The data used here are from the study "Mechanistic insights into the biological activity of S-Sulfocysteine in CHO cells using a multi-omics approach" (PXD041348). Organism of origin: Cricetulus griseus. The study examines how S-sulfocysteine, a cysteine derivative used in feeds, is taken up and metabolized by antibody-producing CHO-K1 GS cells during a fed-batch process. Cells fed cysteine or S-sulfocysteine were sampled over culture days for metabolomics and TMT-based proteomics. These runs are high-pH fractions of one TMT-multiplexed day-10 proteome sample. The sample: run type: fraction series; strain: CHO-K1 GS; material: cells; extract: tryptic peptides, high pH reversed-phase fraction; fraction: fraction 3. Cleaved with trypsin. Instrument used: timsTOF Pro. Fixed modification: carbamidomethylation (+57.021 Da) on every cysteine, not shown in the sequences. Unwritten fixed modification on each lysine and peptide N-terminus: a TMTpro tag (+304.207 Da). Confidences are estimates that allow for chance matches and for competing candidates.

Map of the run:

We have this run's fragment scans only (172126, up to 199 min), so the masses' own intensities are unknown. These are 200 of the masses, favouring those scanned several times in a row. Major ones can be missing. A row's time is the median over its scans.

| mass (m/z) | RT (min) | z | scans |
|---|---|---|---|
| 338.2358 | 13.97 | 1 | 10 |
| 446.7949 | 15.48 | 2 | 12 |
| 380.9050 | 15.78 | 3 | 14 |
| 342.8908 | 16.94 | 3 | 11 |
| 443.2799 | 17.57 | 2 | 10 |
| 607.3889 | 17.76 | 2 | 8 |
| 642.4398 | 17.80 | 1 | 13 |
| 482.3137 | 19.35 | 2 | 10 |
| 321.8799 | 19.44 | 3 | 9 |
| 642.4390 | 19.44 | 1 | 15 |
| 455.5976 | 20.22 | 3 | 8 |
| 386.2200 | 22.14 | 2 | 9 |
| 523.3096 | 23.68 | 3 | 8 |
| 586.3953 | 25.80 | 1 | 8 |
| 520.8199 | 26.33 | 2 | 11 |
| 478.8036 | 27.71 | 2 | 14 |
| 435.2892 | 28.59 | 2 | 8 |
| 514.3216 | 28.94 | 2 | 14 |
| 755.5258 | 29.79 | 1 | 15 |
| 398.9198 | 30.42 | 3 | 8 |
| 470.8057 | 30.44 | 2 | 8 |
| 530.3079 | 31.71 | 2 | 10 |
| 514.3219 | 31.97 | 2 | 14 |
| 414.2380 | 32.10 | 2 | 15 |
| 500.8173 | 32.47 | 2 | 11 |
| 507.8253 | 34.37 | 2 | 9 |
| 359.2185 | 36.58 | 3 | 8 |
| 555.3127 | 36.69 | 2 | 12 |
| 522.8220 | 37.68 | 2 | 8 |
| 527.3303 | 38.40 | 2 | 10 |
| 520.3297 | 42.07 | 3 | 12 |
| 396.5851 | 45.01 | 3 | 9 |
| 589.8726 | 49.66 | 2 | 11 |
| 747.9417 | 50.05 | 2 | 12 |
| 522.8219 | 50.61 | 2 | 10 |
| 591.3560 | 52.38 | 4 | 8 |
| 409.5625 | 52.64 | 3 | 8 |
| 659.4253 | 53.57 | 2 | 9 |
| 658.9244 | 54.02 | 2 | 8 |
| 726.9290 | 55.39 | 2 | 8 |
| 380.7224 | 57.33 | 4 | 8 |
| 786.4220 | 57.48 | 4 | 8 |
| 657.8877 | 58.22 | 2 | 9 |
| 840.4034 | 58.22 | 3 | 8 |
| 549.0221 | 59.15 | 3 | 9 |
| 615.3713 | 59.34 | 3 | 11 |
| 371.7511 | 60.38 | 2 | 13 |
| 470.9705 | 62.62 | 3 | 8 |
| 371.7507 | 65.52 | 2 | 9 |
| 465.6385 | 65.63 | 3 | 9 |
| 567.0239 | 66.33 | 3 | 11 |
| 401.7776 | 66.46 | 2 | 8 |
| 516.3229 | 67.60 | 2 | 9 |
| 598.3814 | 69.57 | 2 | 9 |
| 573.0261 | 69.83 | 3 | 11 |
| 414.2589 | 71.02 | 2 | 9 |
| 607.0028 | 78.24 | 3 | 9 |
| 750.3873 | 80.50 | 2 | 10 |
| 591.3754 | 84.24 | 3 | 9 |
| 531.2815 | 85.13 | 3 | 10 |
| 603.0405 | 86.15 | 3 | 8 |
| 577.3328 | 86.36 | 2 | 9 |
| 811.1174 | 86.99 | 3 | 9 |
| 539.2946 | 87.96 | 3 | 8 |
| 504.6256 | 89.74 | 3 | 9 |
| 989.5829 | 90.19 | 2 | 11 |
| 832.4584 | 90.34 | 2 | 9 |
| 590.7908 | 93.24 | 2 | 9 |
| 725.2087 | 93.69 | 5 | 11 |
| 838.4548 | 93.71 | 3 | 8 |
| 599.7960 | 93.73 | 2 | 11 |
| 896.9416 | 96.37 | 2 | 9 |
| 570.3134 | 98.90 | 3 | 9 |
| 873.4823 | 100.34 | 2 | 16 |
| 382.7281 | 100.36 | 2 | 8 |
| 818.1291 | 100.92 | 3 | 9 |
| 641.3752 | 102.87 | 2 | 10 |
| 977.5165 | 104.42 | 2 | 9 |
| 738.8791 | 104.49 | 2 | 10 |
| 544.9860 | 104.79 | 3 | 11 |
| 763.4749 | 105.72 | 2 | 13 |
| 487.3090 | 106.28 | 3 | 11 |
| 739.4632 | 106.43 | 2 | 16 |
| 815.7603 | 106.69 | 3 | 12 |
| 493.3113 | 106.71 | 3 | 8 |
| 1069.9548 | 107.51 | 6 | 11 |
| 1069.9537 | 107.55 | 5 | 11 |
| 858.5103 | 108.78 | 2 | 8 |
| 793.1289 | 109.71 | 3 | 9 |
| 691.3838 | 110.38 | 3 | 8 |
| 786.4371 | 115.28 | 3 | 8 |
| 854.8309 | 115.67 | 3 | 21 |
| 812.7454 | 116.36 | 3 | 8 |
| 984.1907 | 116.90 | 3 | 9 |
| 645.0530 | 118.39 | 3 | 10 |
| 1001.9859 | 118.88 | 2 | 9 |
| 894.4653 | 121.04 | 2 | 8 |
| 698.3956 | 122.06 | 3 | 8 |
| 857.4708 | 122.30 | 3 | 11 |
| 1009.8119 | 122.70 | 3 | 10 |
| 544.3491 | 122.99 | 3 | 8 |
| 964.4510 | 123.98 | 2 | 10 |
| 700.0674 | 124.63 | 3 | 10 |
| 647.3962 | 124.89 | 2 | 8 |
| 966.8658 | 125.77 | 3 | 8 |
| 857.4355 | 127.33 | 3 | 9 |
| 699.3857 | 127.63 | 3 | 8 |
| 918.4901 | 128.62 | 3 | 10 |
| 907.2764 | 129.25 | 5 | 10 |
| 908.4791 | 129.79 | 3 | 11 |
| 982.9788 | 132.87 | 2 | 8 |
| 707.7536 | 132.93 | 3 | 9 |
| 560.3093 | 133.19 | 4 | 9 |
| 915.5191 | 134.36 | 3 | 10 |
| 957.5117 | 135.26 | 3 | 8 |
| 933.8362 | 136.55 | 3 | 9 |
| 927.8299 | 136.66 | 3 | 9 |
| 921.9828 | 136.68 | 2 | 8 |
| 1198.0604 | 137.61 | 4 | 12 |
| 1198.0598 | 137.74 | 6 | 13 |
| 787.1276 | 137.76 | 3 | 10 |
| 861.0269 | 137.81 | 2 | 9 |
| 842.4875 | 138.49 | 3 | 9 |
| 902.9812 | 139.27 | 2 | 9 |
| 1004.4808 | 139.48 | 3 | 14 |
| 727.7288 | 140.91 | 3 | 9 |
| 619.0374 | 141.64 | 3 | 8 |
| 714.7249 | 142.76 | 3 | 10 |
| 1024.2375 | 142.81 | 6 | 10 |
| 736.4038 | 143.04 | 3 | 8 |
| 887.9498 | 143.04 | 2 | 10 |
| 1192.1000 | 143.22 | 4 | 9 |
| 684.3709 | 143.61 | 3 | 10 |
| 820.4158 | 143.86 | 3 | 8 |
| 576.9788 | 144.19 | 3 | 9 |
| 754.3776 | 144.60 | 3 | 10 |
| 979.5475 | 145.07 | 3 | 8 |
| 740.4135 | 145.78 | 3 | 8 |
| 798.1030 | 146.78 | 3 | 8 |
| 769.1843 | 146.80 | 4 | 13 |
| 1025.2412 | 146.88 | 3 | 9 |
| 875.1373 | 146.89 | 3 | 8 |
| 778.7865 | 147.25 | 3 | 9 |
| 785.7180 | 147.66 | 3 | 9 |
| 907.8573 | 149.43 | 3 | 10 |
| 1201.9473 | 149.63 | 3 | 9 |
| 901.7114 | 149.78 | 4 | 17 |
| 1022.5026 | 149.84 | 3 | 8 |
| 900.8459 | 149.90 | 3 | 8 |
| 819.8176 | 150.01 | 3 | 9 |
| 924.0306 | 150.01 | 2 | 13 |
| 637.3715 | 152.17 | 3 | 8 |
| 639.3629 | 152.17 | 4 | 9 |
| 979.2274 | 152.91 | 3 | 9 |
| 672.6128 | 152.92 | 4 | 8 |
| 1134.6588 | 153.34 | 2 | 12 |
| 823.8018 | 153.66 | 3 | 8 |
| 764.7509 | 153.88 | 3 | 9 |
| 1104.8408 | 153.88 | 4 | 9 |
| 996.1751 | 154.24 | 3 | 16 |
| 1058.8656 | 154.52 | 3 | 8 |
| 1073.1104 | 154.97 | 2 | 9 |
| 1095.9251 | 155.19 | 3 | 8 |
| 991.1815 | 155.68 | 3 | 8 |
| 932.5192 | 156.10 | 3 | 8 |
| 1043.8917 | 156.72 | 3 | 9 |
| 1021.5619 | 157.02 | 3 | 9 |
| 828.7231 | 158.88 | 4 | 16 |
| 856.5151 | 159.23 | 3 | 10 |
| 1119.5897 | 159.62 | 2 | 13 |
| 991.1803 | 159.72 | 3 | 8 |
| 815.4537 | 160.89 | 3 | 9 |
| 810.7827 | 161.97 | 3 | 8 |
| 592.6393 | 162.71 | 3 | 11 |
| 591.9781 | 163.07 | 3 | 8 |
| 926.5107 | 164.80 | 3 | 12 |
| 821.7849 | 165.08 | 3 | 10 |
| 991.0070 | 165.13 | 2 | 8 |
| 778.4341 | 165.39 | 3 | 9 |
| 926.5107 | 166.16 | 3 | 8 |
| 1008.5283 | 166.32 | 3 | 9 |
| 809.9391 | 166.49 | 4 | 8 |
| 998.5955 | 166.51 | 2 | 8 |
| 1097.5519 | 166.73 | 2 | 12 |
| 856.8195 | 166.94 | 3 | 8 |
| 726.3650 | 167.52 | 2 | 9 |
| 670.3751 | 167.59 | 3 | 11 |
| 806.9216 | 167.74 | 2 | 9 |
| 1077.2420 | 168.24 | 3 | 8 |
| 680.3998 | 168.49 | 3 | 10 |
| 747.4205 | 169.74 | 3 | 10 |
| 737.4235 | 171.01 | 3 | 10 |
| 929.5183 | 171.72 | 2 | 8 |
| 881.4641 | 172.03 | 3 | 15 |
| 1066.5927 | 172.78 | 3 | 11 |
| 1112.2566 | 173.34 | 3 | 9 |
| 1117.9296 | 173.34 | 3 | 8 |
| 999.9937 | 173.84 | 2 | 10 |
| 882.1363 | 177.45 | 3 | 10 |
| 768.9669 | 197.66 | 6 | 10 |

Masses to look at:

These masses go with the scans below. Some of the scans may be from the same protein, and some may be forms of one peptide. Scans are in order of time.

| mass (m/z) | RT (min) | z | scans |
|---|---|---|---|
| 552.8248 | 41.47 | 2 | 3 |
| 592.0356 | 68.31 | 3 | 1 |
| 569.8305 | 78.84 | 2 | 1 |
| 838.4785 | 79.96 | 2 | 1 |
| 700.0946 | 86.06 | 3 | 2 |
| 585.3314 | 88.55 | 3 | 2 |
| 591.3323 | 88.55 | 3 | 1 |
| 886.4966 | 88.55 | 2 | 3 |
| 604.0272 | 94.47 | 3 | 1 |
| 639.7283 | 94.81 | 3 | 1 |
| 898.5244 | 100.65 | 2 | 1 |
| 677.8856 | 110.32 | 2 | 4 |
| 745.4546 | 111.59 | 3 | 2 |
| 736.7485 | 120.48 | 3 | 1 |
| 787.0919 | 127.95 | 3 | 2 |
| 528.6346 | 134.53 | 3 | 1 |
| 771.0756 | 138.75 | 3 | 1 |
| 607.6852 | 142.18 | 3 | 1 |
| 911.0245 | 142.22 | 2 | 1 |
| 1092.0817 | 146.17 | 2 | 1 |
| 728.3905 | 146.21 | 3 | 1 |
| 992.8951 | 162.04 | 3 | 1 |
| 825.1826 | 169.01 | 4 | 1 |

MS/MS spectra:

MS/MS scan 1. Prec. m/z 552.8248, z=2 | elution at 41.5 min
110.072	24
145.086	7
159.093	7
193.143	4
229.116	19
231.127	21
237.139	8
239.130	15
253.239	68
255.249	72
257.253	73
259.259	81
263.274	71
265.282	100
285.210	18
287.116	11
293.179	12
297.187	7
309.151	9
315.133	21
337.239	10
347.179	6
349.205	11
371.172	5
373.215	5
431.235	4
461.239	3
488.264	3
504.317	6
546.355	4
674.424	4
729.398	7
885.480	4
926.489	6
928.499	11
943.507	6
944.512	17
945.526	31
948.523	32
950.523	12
Assigned peaks: {"y5": 488.264, "b3 +AAG": 504.317, "b5 +LG": 674.424}
Possible peptides:
1) AAGLGAQGR	90%

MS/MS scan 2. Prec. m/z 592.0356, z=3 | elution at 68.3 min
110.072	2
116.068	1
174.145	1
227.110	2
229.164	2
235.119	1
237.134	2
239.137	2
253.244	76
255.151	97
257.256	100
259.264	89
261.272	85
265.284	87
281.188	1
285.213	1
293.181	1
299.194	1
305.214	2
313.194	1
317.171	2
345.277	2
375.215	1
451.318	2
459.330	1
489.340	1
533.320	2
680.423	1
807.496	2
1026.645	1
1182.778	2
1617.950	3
Assigned peaks: {"y1 +K": 451.318, "y4 +GAT": 680.423, "b2 +LD": 533.320, "intact tag": 305.214}
Possible peptides:
1) LDKEGATK	55%

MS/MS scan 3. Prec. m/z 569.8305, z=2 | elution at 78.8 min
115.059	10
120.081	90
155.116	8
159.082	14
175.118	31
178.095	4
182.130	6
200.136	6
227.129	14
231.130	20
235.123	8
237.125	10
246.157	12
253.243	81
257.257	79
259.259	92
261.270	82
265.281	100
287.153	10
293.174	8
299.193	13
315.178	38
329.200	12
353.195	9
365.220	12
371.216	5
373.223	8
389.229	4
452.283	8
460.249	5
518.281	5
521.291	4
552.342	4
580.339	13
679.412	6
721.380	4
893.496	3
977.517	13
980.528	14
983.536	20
Assigned peaks: {"y1 +R": 175.118, "y2 +A": 246.157, "y4 +VD": 460.249, "b1 +F": 452.283, "b2 +Q": 580.339, "b3 +V": 679.412, "b5 +VD": 893.496, "a2": 552.342, "immonium F": 120.081}
Possible peptides:
1) FQVVDAR	95%

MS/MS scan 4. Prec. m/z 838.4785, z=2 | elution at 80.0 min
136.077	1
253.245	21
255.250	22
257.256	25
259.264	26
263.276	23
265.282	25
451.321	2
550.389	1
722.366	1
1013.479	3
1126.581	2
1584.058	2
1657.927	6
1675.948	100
Assigned peaks: {"y1 +K": 451.321, "y2 +V": 550.389, "b4": 722.366, "b6 +YQ": 1013.479, "b7 +I": 1126.581, "parent": 1675.948, "immonium Y": 136.077}
Possible peptides:
1) SSENYQIVK	90%

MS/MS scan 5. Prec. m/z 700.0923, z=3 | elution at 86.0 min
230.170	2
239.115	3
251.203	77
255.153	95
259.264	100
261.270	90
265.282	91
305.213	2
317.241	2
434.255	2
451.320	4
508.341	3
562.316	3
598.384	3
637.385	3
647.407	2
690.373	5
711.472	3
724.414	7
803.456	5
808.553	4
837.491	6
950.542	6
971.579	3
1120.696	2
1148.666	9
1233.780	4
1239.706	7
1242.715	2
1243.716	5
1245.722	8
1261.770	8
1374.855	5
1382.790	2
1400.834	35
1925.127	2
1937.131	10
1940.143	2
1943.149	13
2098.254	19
Assigned peaks: {"y1 +K": 451.320, "y2 +G": 508.341, "y3 +E": 637.385, "y4 +S": 724.414, "y5 +I": 837.491, "b2 +AK": 808.553, "b6": 1261.770, "b7 +I": 1374.855, "a6": 1233.780, "parent": 2098.254, "intact tag": 305.213}
Possible peptides:
1) AKPENIISEGK	90%

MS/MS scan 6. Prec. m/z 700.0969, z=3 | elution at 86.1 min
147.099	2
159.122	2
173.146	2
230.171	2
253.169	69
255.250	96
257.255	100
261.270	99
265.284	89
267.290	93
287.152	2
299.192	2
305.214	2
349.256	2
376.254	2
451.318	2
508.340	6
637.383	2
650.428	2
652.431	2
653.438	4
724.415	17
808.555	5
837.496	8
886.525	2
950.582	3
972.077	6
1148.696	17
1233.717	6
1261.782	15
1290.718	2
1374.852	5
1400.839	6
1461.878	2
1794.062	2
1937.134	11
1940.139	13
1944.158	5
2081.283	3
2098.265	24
Same precursor as scan 5 and at about the same time. The peaks in common include that scan's b2, b6, b7, y1, y2, y3, y4 and y5.
Assigned peaks: {"y1 +K": 451.318, "y2 +G": 508.340, "y3 +E": 637.383, "y4 +S": 724.415, "y5 +I": 837.496, "y6 +I": 950.582, "y9 +PEN": 1290.718, "b1 +A": 376.254, "b2 +K": 808.555, "b5 +PEN": 1148.696, "b6 +I": 1261.782, "b7 +I": 1374.852, "b8 +S": 1461.878, "parent": 2098.265, "intact tag": 305.214}
Possible peptides:
1) AKPENIISEGK	90%

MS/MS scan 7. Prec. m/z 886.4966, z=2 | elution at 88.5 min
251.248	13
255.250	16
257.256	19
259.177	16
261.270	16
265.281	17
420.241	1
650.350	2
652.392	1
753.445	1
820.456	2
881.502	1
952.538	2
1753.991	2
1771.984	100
Assigned peaks: {"y4": 652.392, "y5 +T": 753.445, "y6 +Q": 881.502, "y7 +A": 952.538, "b1 +D": 420.241, "b3 +MV": 650.350, "b5 +GI": 820.456, "parent": 1771.984}
Possible peptides:
1) DMVGIAQTGSGK	90%

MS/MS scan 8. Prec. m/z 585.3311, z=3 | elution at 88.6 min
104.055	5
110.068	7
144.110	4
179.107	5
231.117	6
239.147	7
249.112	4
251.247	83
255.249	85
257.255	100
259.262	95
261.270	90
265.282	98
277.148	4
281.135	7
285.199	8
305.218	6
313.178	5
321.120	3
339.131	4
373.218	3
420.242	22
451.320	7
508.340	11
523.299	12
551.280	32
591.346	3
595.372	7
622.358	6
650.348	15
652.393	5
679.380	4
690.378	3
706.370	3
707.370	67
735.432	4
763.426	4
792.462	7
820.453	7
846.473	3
Against scan 7, this peptide measures about 18.01 Da lighter. Shared peaks include that scan's b1, b3, b5 and y4. Moved by the same mass: scan 7's y5 to 735.432.
Assigned peaks: {"y1 +K": 451.320, "y2 +G": 508.340, "y3 +S": 595.372, "y4 +G": 652.393, "y5 +T[-18.0106]": 735.432, "b1 +D": 420.242, "b2 +M": 551.280, "b3 +V": 650.348, "b4 +G": 707.370, "b5 +I": 820.453, "a3": 622.358, "a4": 679.380, "a5": 792.462}
Possible peptides:
1) DMVGIAQT[-18.0106]GSGK	90%

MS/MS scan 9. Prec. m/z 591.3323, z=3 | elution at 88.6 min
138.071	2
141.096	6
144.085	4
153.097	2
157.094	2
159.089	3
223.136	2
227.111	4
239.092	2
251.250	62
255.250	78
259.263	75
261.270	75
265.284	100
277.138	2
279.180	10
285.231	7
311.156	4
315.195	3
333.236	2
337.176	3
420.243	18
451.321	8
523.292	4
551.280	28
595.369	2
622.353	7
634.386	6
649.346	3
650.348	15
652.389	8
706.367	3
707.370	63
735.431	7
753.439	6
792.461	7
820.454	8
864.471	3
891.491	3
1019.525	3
Same neutral mass as scan 7, at another charge and at about the same time. Shared peaks include scan 7's b1, b3, b5, y4 and y5.
Assigned peaks: {"y1 +K": 451.321, "y3 +SG": 595.369, "y4 +G": 652.389, "y5 +T": 753.439, "b1 +D": 420.243, "b2 +M": 551.280, "b3 +V": 650.348, "b4 +G": 707.370, "b5 +I": 820.454, "b6 +A": 891.491, "y4-H2O": 634.386, "y5-H2O": 735.431, "y6-NH3": 864.471, "a3": 622.353, "a5": 792.461}
Possible peptides:
1) DMVGIAQTGSGK	99%

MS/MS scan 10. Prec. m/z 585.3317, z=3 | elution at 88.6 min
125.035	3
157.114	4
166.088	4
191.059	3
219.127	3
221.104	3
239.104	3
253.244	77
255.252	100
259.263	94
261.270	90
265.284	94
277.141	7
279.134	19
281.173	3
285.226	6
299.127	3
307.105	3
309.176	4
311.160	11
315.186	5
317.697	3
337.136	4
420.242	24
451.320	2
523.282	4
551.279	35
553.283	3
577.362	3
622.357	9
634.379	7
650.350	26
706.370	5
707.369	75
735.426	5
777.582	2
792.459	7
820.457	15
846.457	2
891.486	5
Same precursor as scan 8 and at about the same time. A modification may sit on another residue here, which would move the fragments between the two sites. Recurring here: scan 8's b1, b2, b3, b4, b5, y1 and y5.
Assigned peaks: {"y1 +K": 451.320, "y3 +S[-18.0106]G": 577.362, "y4 +G": 634.379, "y4++": 317.697, "y5 +T": 735.426, "b1 +D": 420.242, "b2 +M": 551.279, "b3 +V": 650.350, "b4 +G": 707.369, "b5 +I": 820.457, "b6 +A": 891.486, "y6-NH3": 846.457, "a2": 523.282, "a3": 622.357, "a5": 792.459}
Possible peptides:
1) DMVGIAQTGS[-18.0106]GK	85%

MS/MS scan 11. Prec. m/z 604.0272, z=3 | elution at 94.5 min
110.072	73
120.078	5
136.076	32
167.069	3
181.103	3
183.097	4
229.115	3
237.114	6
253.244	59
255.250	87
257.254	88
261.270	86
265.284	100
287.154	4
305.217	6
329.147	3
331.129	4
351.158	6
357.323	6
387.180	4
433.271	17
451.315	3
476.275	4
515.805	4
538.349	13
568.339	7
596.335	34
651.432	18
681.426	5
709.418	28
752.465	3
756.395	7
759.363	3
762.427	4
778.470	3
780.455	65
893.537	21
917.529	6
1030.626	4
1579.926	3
Assigned peaks: {"y1 +K": 451.315, "y2 +S": 538.349, "y3 +I": 651.432, "y5 +HE": 917.529, "y6 +I": 1030.626, "b1 +Q": 433.271, "b2 +Y": 596.335, "b3 +L": 709.418, "b4 +A": 780.455, "b5 +I": 893.537, "b6++ +H": 515.805, "a2": 568.339, "a3": 681.426, "immonium H": 110.072, "immonium Y": 136.076}
Possible peptides:
1) QYLAIHEISK	99%

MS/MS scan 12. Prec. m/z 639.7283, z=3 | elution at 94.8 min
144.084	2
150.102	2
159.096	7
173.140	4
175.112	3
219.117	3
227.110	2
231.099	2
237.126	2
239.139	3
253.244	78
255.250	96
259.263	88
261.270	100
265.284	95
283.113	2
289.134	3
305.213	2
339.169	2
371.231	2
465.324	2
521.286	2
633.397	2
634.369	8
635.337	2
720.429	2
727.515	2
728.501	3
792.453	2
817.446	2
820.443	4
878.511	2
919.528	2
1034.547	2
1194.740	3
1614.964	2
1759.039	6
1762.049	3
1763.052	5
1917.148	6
Assigned peaks: {"b2 +SE": 521.286, "b3 +L": 634.369, "b4 +W": 820.443, "b5 +V": 919.528, "b6 +D": 1034.547, "y5-H2O++": 633.397, "a4": 792.453, "parent": 1917.148, "intact tag": 305.213}
Possible peptides:
1) SELWVDKK	90%

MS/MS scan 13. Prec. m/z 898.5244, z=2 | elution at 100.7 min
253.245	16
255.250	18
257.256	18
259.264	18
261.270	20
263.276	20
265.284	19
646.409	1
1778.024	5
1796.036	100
Assigned peaks: {"b3 +LLD": 646.409, "parent": 1796.036}
Possible peptides:
1) LLDGGNTEIQK	60%

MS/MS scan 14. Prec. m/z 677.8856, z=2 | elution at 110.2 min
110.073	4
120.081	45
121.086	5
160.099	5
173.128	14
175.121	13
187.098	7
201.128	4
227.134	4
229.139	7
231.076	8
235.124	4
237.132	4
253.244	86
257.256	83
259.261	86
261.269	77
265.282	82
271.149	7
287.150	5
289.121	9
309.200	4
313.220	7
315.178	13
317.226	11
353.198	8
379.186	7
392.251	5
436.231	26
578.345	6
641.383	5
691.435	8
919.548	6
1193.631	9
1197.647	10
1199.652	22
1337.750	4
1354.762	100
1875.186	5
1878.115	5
Assigned peaks: {"y1 +R": 175.121, "y4 +GGF": 436.231, "b1 +S": 392.251, "b3 +VS": 578.345, "b4 +L": 691.435, "b6 +LD": 919.548, "immonium F": 120.081, "immonium F isotope": 121.086}
Possible peptides:
1) SVSLLDGGFR	90%

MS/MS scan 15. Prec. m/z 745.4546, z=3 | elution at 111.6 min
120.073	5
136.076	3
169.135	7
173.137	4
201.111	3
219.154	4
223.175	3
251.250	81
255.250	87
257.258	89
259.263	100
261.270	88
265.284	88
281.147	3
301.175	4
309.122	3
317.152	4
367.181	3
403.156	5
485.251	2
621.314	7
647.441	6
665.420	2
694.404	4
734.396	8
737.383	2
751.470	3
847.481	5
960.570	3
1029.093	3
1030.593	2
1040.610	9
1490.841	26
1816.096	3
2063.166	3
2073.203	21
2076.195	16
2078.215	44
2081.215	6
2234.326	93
Assigned peaks: {"y3 +PVK": 647.441, "y13": 1816.096, "b3 +NSD": 621.314, "b4 +I": 734.396, "b5 +L": 847.481, "b6 +I": 960.570, "parent": 2234.326}
Possible peptides:
1) NSDILIQTELRPVK	90%

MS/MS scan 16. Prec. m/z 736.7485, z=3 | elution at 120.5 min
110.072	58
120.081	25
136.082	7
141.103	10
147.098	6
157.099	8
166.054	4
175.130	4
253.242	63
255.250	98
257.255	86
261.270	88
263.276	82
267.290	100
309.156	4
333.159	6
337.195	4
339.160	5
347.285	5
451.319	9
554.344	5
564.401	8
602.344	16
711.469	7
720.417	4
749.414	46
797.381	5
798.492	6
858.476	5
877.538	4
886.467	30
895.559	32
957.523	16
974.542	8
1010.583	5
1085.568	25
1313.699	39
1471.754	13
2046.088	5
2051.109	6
Assigned peaks: {"y1 +K": 451.319, "y2 +I": 564.401, "y3 +F": 711.469, "y4 +S": 798.492, "y5 +P": 895.559, "y6 +D": 1010.583, "b3 +PAE": 602.344, "b4 +F": 749.414, "b5 +H": 886.467, "b6 +A": 957.523, "b7 +Q": 1085.568, "b9 +LD": 1313.699, "y5-H2O": 877.538, "a5": 858.476, "immonium H": 110.072, "immonium F": 120.081}
Possible peptides:
1) PAEFHAQLDPSFIK	99%

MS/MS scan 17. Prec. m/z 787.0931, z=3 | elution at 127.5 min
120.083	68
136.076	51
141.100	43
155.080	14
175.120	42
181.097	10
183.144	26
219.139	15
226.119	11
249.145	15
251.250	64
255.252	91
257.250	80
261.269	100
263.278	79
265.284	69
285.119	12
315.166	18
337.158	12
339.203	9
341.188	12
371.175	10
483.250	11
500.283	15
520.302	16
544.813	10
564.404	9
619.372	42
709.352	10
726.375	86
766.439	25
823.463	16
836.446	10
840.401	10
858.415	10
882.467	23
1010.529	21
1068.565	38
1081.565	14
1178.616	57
Assigned peaks: {"y1 +R": 175.120, "y4 +PLD": 500.283, "y5++ +E": 315.166, "y6 +P": 726.375, "y8 +GV": 882.467, "y10 +GA": 1010.529, "y11 +A": 1081.565, "y12 +P": 1178.616, "b2 +QS": 520.302, "b3 +V": 619.372, "b4 +F": 766.439, "b5 +G": 823.463, "b8 +TSG": 1068.565, "y4-NH3": 483.250, "y6-NH3": 709.352, "int PAG": 226.119, "int GLPA": 339.203, "immonium F": 120.083}
Possible peptides:
1) QSVFGTSGLPAGAGVPEPLDR	99%

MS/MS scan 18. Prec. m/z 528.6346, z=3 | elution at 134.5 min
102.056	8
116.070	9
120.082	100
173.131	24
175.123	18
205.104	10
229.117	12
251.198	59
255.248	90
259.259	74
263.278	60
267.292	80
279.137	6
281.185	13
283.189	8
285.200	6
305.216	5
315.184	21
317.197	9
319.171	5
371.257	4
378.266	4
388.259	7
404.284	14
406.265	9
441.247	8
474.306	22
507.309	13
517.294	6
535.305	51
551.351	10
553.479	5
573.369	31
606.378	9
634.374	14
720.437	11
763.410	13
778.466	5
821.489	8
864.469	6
Assigned peaks: {"y4": 474.306, "y5 +V": 573.369, "y6 +F": 720.437, "y7 +T": 821.489, "b1 +T": 406.265, "b2 +E": 535.305, "b3 +V": 634.374, "b4 +E": 763.410, "b5 +T": 864.469, "b2-H2O": 517.294, "a1": 378.266, "a2": 507.309, "a3": 606.378, "immonium E": 102.056, "immonium F": 120.082, "intact tag": 305.216}
Possible peptides:
1) TEVETFVSLVR	99%

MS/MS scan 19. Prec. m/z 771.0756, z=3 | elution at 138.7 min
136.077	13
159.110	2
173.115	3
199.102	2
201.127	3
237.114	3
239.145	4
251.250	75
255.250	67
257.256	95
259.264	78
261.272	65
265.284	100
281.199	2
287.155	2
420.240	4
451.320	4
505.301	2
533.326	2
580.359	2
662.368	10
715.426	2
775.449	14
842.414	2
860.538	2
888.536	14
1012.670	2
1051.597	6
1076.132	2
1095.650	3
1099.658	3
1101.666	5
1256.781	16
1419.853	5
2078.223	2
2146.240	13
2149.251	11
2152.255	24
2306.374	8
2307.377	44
Assigned peaks: {"y1 +K": 451.320, "b5": 842.414, "immonium Y": 136.077}
Possible peptides:
1) TDYTGPESYVAQMIK	60%
2) IDTIAADESFTGADLGVRR	5%
Probable second peptide in the scan: DIELLYPFKEK, charge 3, m/z 769.80; its peaks: b2 533.326, y2 580.359, b3 662.368, b4 775.449, b5 888.536, y3 1012.670, b6 1051.597, y5 1256.781, y6 1419.853

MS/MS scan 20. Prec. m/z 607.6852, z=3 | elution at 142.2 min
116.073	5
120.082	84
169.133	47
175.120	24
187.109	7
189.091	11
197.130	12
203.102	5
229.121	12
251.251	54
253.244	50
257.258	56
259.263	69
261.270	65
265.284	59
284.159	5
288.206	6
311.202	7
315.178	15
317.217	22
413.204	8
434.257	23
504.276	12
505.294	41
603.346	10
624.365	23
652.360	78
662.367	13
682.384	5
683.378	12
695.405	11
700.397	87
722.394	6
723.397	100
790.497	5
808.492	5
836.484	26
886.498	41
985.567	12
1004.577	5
Assigned peaks: {"y1 +R": 175.120, "y2 +I": 288.206, "y4 +SE": 504.276, "y5 +V": 603.346, "y6 +P": 700.397, "y8 +SV": 886.498, "y9 +V": 985.567, "b1 +E": 434.257, "b2 +A": 505.294, "b3 +F": 652.360, "b4 +A": 723.397, "b5 +I": 836.484, "y6-H2O": 682.384, "y6-NH3": 683.378, "b7-H2O": 1004.577, "a3": 624.365, "a4": 695.405, "a5": 808.492, "int VP-CO": 169.133, "int VS": 187.109, "int VP": 197.130, "int SVP": 284.159, "int PVSE": 413.204, "immonium F": 120.082}
Possible peptides:
1) EAFAIVSVPVSEIR	99%

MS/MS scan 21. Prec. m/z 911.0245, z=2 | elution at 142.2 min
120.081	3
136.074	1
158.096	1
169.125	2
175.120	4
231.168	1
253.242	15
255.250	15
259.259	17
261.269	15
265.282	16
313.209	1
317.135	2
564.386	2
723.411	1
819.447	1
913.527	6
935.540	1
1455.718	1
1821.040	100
Assigned peaks: {"y1 +R": 175.120, "b4": 723.411, "b6 +IV": 935.540, "parent": 1821.040, "immonium F": 120.081}
Possible peptides:
1) EAFAIVSVPVSEIR	60%

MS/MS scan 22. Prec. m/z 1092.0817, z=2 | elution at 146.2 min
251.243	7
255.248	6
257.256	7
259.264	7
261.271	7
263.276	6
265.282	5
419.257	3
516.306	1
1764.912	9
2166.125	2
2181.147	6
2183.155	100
Assigned peaks: {"y15": 1764.912, "b1 +N": 419.257, "b2 +P": 516.306, "parent": 2183.155}
Possible peptides:
1) NPPPPINFQEWDGLVR	60%

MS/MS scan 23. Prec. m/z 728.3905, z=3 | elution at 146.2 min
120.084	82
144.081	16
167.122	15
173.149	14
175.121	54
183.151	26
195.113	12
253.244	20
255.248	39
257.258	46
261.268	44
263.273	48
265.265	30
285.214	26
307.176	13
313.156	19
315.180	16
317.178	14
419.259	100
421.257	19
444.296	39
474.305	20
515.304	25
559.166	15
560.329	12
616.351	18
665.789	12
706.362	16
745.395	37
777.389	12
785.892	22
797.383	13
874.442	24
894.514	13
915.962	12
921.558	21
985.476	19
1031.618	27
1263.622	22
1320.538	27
Assigned peaks: {"y1 +R": 175.121, "y4 +GLV": 444.296, "y6 +WD": 745.395, "y7 +E": 874.442, "y10 +NFQ": 1263.622, "y13++ +PPI": 785.892, "b1 +N": 419.259, "y8-NH3": 985.476, "y13-NH3++": 777.389, "int PPPPIN": 616.351}
Possible peptides:
1) NPPPPINFQEWDGLVR	90%

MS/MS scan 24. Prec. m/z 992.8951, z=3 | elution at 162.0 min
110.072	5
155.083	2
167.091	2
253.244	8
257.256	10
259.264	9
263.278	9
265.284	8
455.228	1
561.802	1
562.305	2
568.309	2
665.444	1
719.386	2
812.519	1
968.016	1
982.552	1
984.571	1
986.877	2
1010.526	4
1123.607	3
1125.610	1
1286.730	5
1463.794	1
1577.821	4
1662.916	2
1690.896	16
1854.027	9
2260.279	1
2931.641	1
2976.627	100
Assigned peaks: {"y3 +LTK": 665.444, "y4 +F": 812.519, "y8": 1286.730, "y14": 1854.027, "b4": 719.386, "b7 +PGH": 1010.526, "b8 +I": 1123.607, "b8++": 562.305, "b12": 1463.794, "b13 +N": 1577.821, "b14 +I": 1690.896, "b16++ +PF": 968.016, "a14": 1662.916, "parent-H2O+++": 986.877, "parent": 2976.627, "int PGSVNI": 568.309, "immonium H": 110.072}
Possible peptides:
1) DGIEPGHIPGSVNIPFTEFLTK	90%

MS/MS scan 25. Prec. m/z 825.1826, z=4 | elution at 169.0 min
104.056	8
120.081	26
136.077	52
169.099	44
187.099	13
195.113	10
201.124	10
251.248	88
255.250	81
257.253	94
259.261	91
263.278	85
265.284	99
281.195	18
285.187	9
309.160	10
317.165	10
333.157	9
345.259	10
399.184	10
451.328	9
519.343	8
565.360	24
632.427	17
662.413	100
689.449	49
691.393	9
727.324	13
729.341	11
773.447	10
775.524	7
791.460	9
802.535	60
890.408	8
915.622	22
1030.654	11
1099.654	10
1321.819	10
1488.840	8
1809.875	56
Assigned peaks: {"y3 +GGK": 565.360, "y4 +P": 662.413, "y5 +E": 791.460, "y14": 1809.875, "b2 +TL": 519.343, "b3 +L": 632.427, "b4 +G": 689.449, "b5 +I": 802.535, "b6 +I": 915.622, "b7 +D": 1030.654, "b11": 1488.840, "y5-H2O": 773.447, "immonium Y": 136.077}
Possible peptides:
1) TLLGIIDCVQAPPAMMQAYEEPGGK	90%

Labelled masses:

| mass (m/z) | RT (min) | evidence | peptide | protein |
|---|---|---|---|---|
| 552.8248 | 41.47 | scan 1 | AAGLGAQGR | Inositol 1,4,5-trisphosphate receptor (A0A8C2LCG3) |
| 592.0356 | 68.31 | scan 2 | LDKEGATK (uncertain) | Inositol 1,4,5-trisphosphate receptor (A0A8C2LCG3), if the peptide is right |
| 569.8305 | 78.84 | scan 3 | FQVVDAR | Mpst |
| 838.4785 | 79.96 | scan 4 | SSENYQIVK | Inositol 1,4,5-trisphosphate receptor (A0A8C2LCG3) |
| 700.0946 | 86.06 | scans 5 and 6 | AKPENIISEGK | Mpst |
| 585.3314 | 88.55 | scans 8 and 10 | DMVGIAQT[-18.0106]GSGK | Ddx17 |
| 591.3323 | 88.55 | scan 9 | DMVGIAQTGSGK | Ddx17 |
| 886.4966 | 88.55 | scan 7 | DMVGIAQTGSGK | Ddx17 |
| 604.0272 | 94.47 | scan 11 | QYLAIHEISK | Inositol 1,4,5-trisphosphate receptor (A0A8C2LCG3) |
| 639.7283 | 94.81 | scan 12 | SELWVDKK | Inositol 1,4,5-trisphosphate receptor (A0A8C2LCG3) |
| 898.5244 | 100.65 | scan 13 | LLDGGNTEIQK (uncertain) | Inositol 1,4,5-trisphosphate receptor (A0A8C2LCG3), if the peptide is right |
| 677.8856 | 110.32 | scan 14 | SVSLLDGGFR | Mpst |
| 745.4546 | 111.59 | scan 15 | NSDILIQTELRPVK | Inositol 1,4,5-trisphosphate receptor (A0A8C2LCG3) |
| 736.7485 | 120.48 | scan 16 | PAEFHAQLDPSFIK | Mpst |
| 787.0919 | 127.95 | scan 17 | QSVFGTSGLPAGAGVPEPLDR | Inositol 1,4,5-trisphosphate receptor (A0A8C2LCG3) |
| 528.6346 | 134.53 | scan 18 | TEVETFVSLVR | Inositol 1,4,5-trisphosphate receptor (A0A8C2LCG3) |
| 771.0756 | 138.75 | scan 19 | TDYTGPESYVAQMIK (uncertain) | Inositol 1,4,5-trisphosphate receptor (A0A8C2LCG3), if the peptide is right |
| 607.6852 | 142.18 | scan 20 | EAFAIVSVPVSEIR | Inositol 1,4,5-trisphosphate receptor (A0A8C2LCG3) |
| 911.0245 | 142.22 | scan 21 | EAFAIVSVPVSEIR (uncertain) | Inositol 1,4,5-trisphosphate receptor (A0A8C2LCG3), if the peptide is right |
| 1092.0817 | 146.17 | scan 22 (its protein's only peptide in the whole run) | NPPPPINFQEWDGLVR (uncertain) | Dimt1, if the peptide is right (rests on one peptide) |
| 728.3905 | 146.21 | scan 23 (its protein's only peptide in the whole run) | NPPPPINFQEWDGLVR | Dimt1 (rests on one peptide) |
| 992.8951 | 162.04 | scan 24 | DGIEPGHIPGSVNIPFTEFLTK | Mpst |
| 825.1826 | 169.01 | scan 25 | TLLGIIDCVQAPPAMMQAYEEPGGK | Inositol 1,4,5-trisphosphate receptor (A0A8C2LCG3) |

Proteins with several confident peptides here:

- Scans 1, 4, 11, 12, 15, 17, 18, 20 and 25: 9 peptides of Inositol 1,4,5-trisphosphate receptor (A0A8C2LCG3). These scans cover residues 332-340, 427-440, 613-623, 661-674, 744-753, 887-911, 933-953, 1124-1131 and 1165-1173 of its 2670 residues. Scans 2, 13, 19 and 21 may belong here too.
- Scans 3, 5, 6, 14, 16 and 24: 5 peptides of Sulfurtransferase (Mpst, A0A9J7FGE5). These scans cover residues 170-179, 197-210, 224-230, 244-265 and 329-339 of its 343 residues.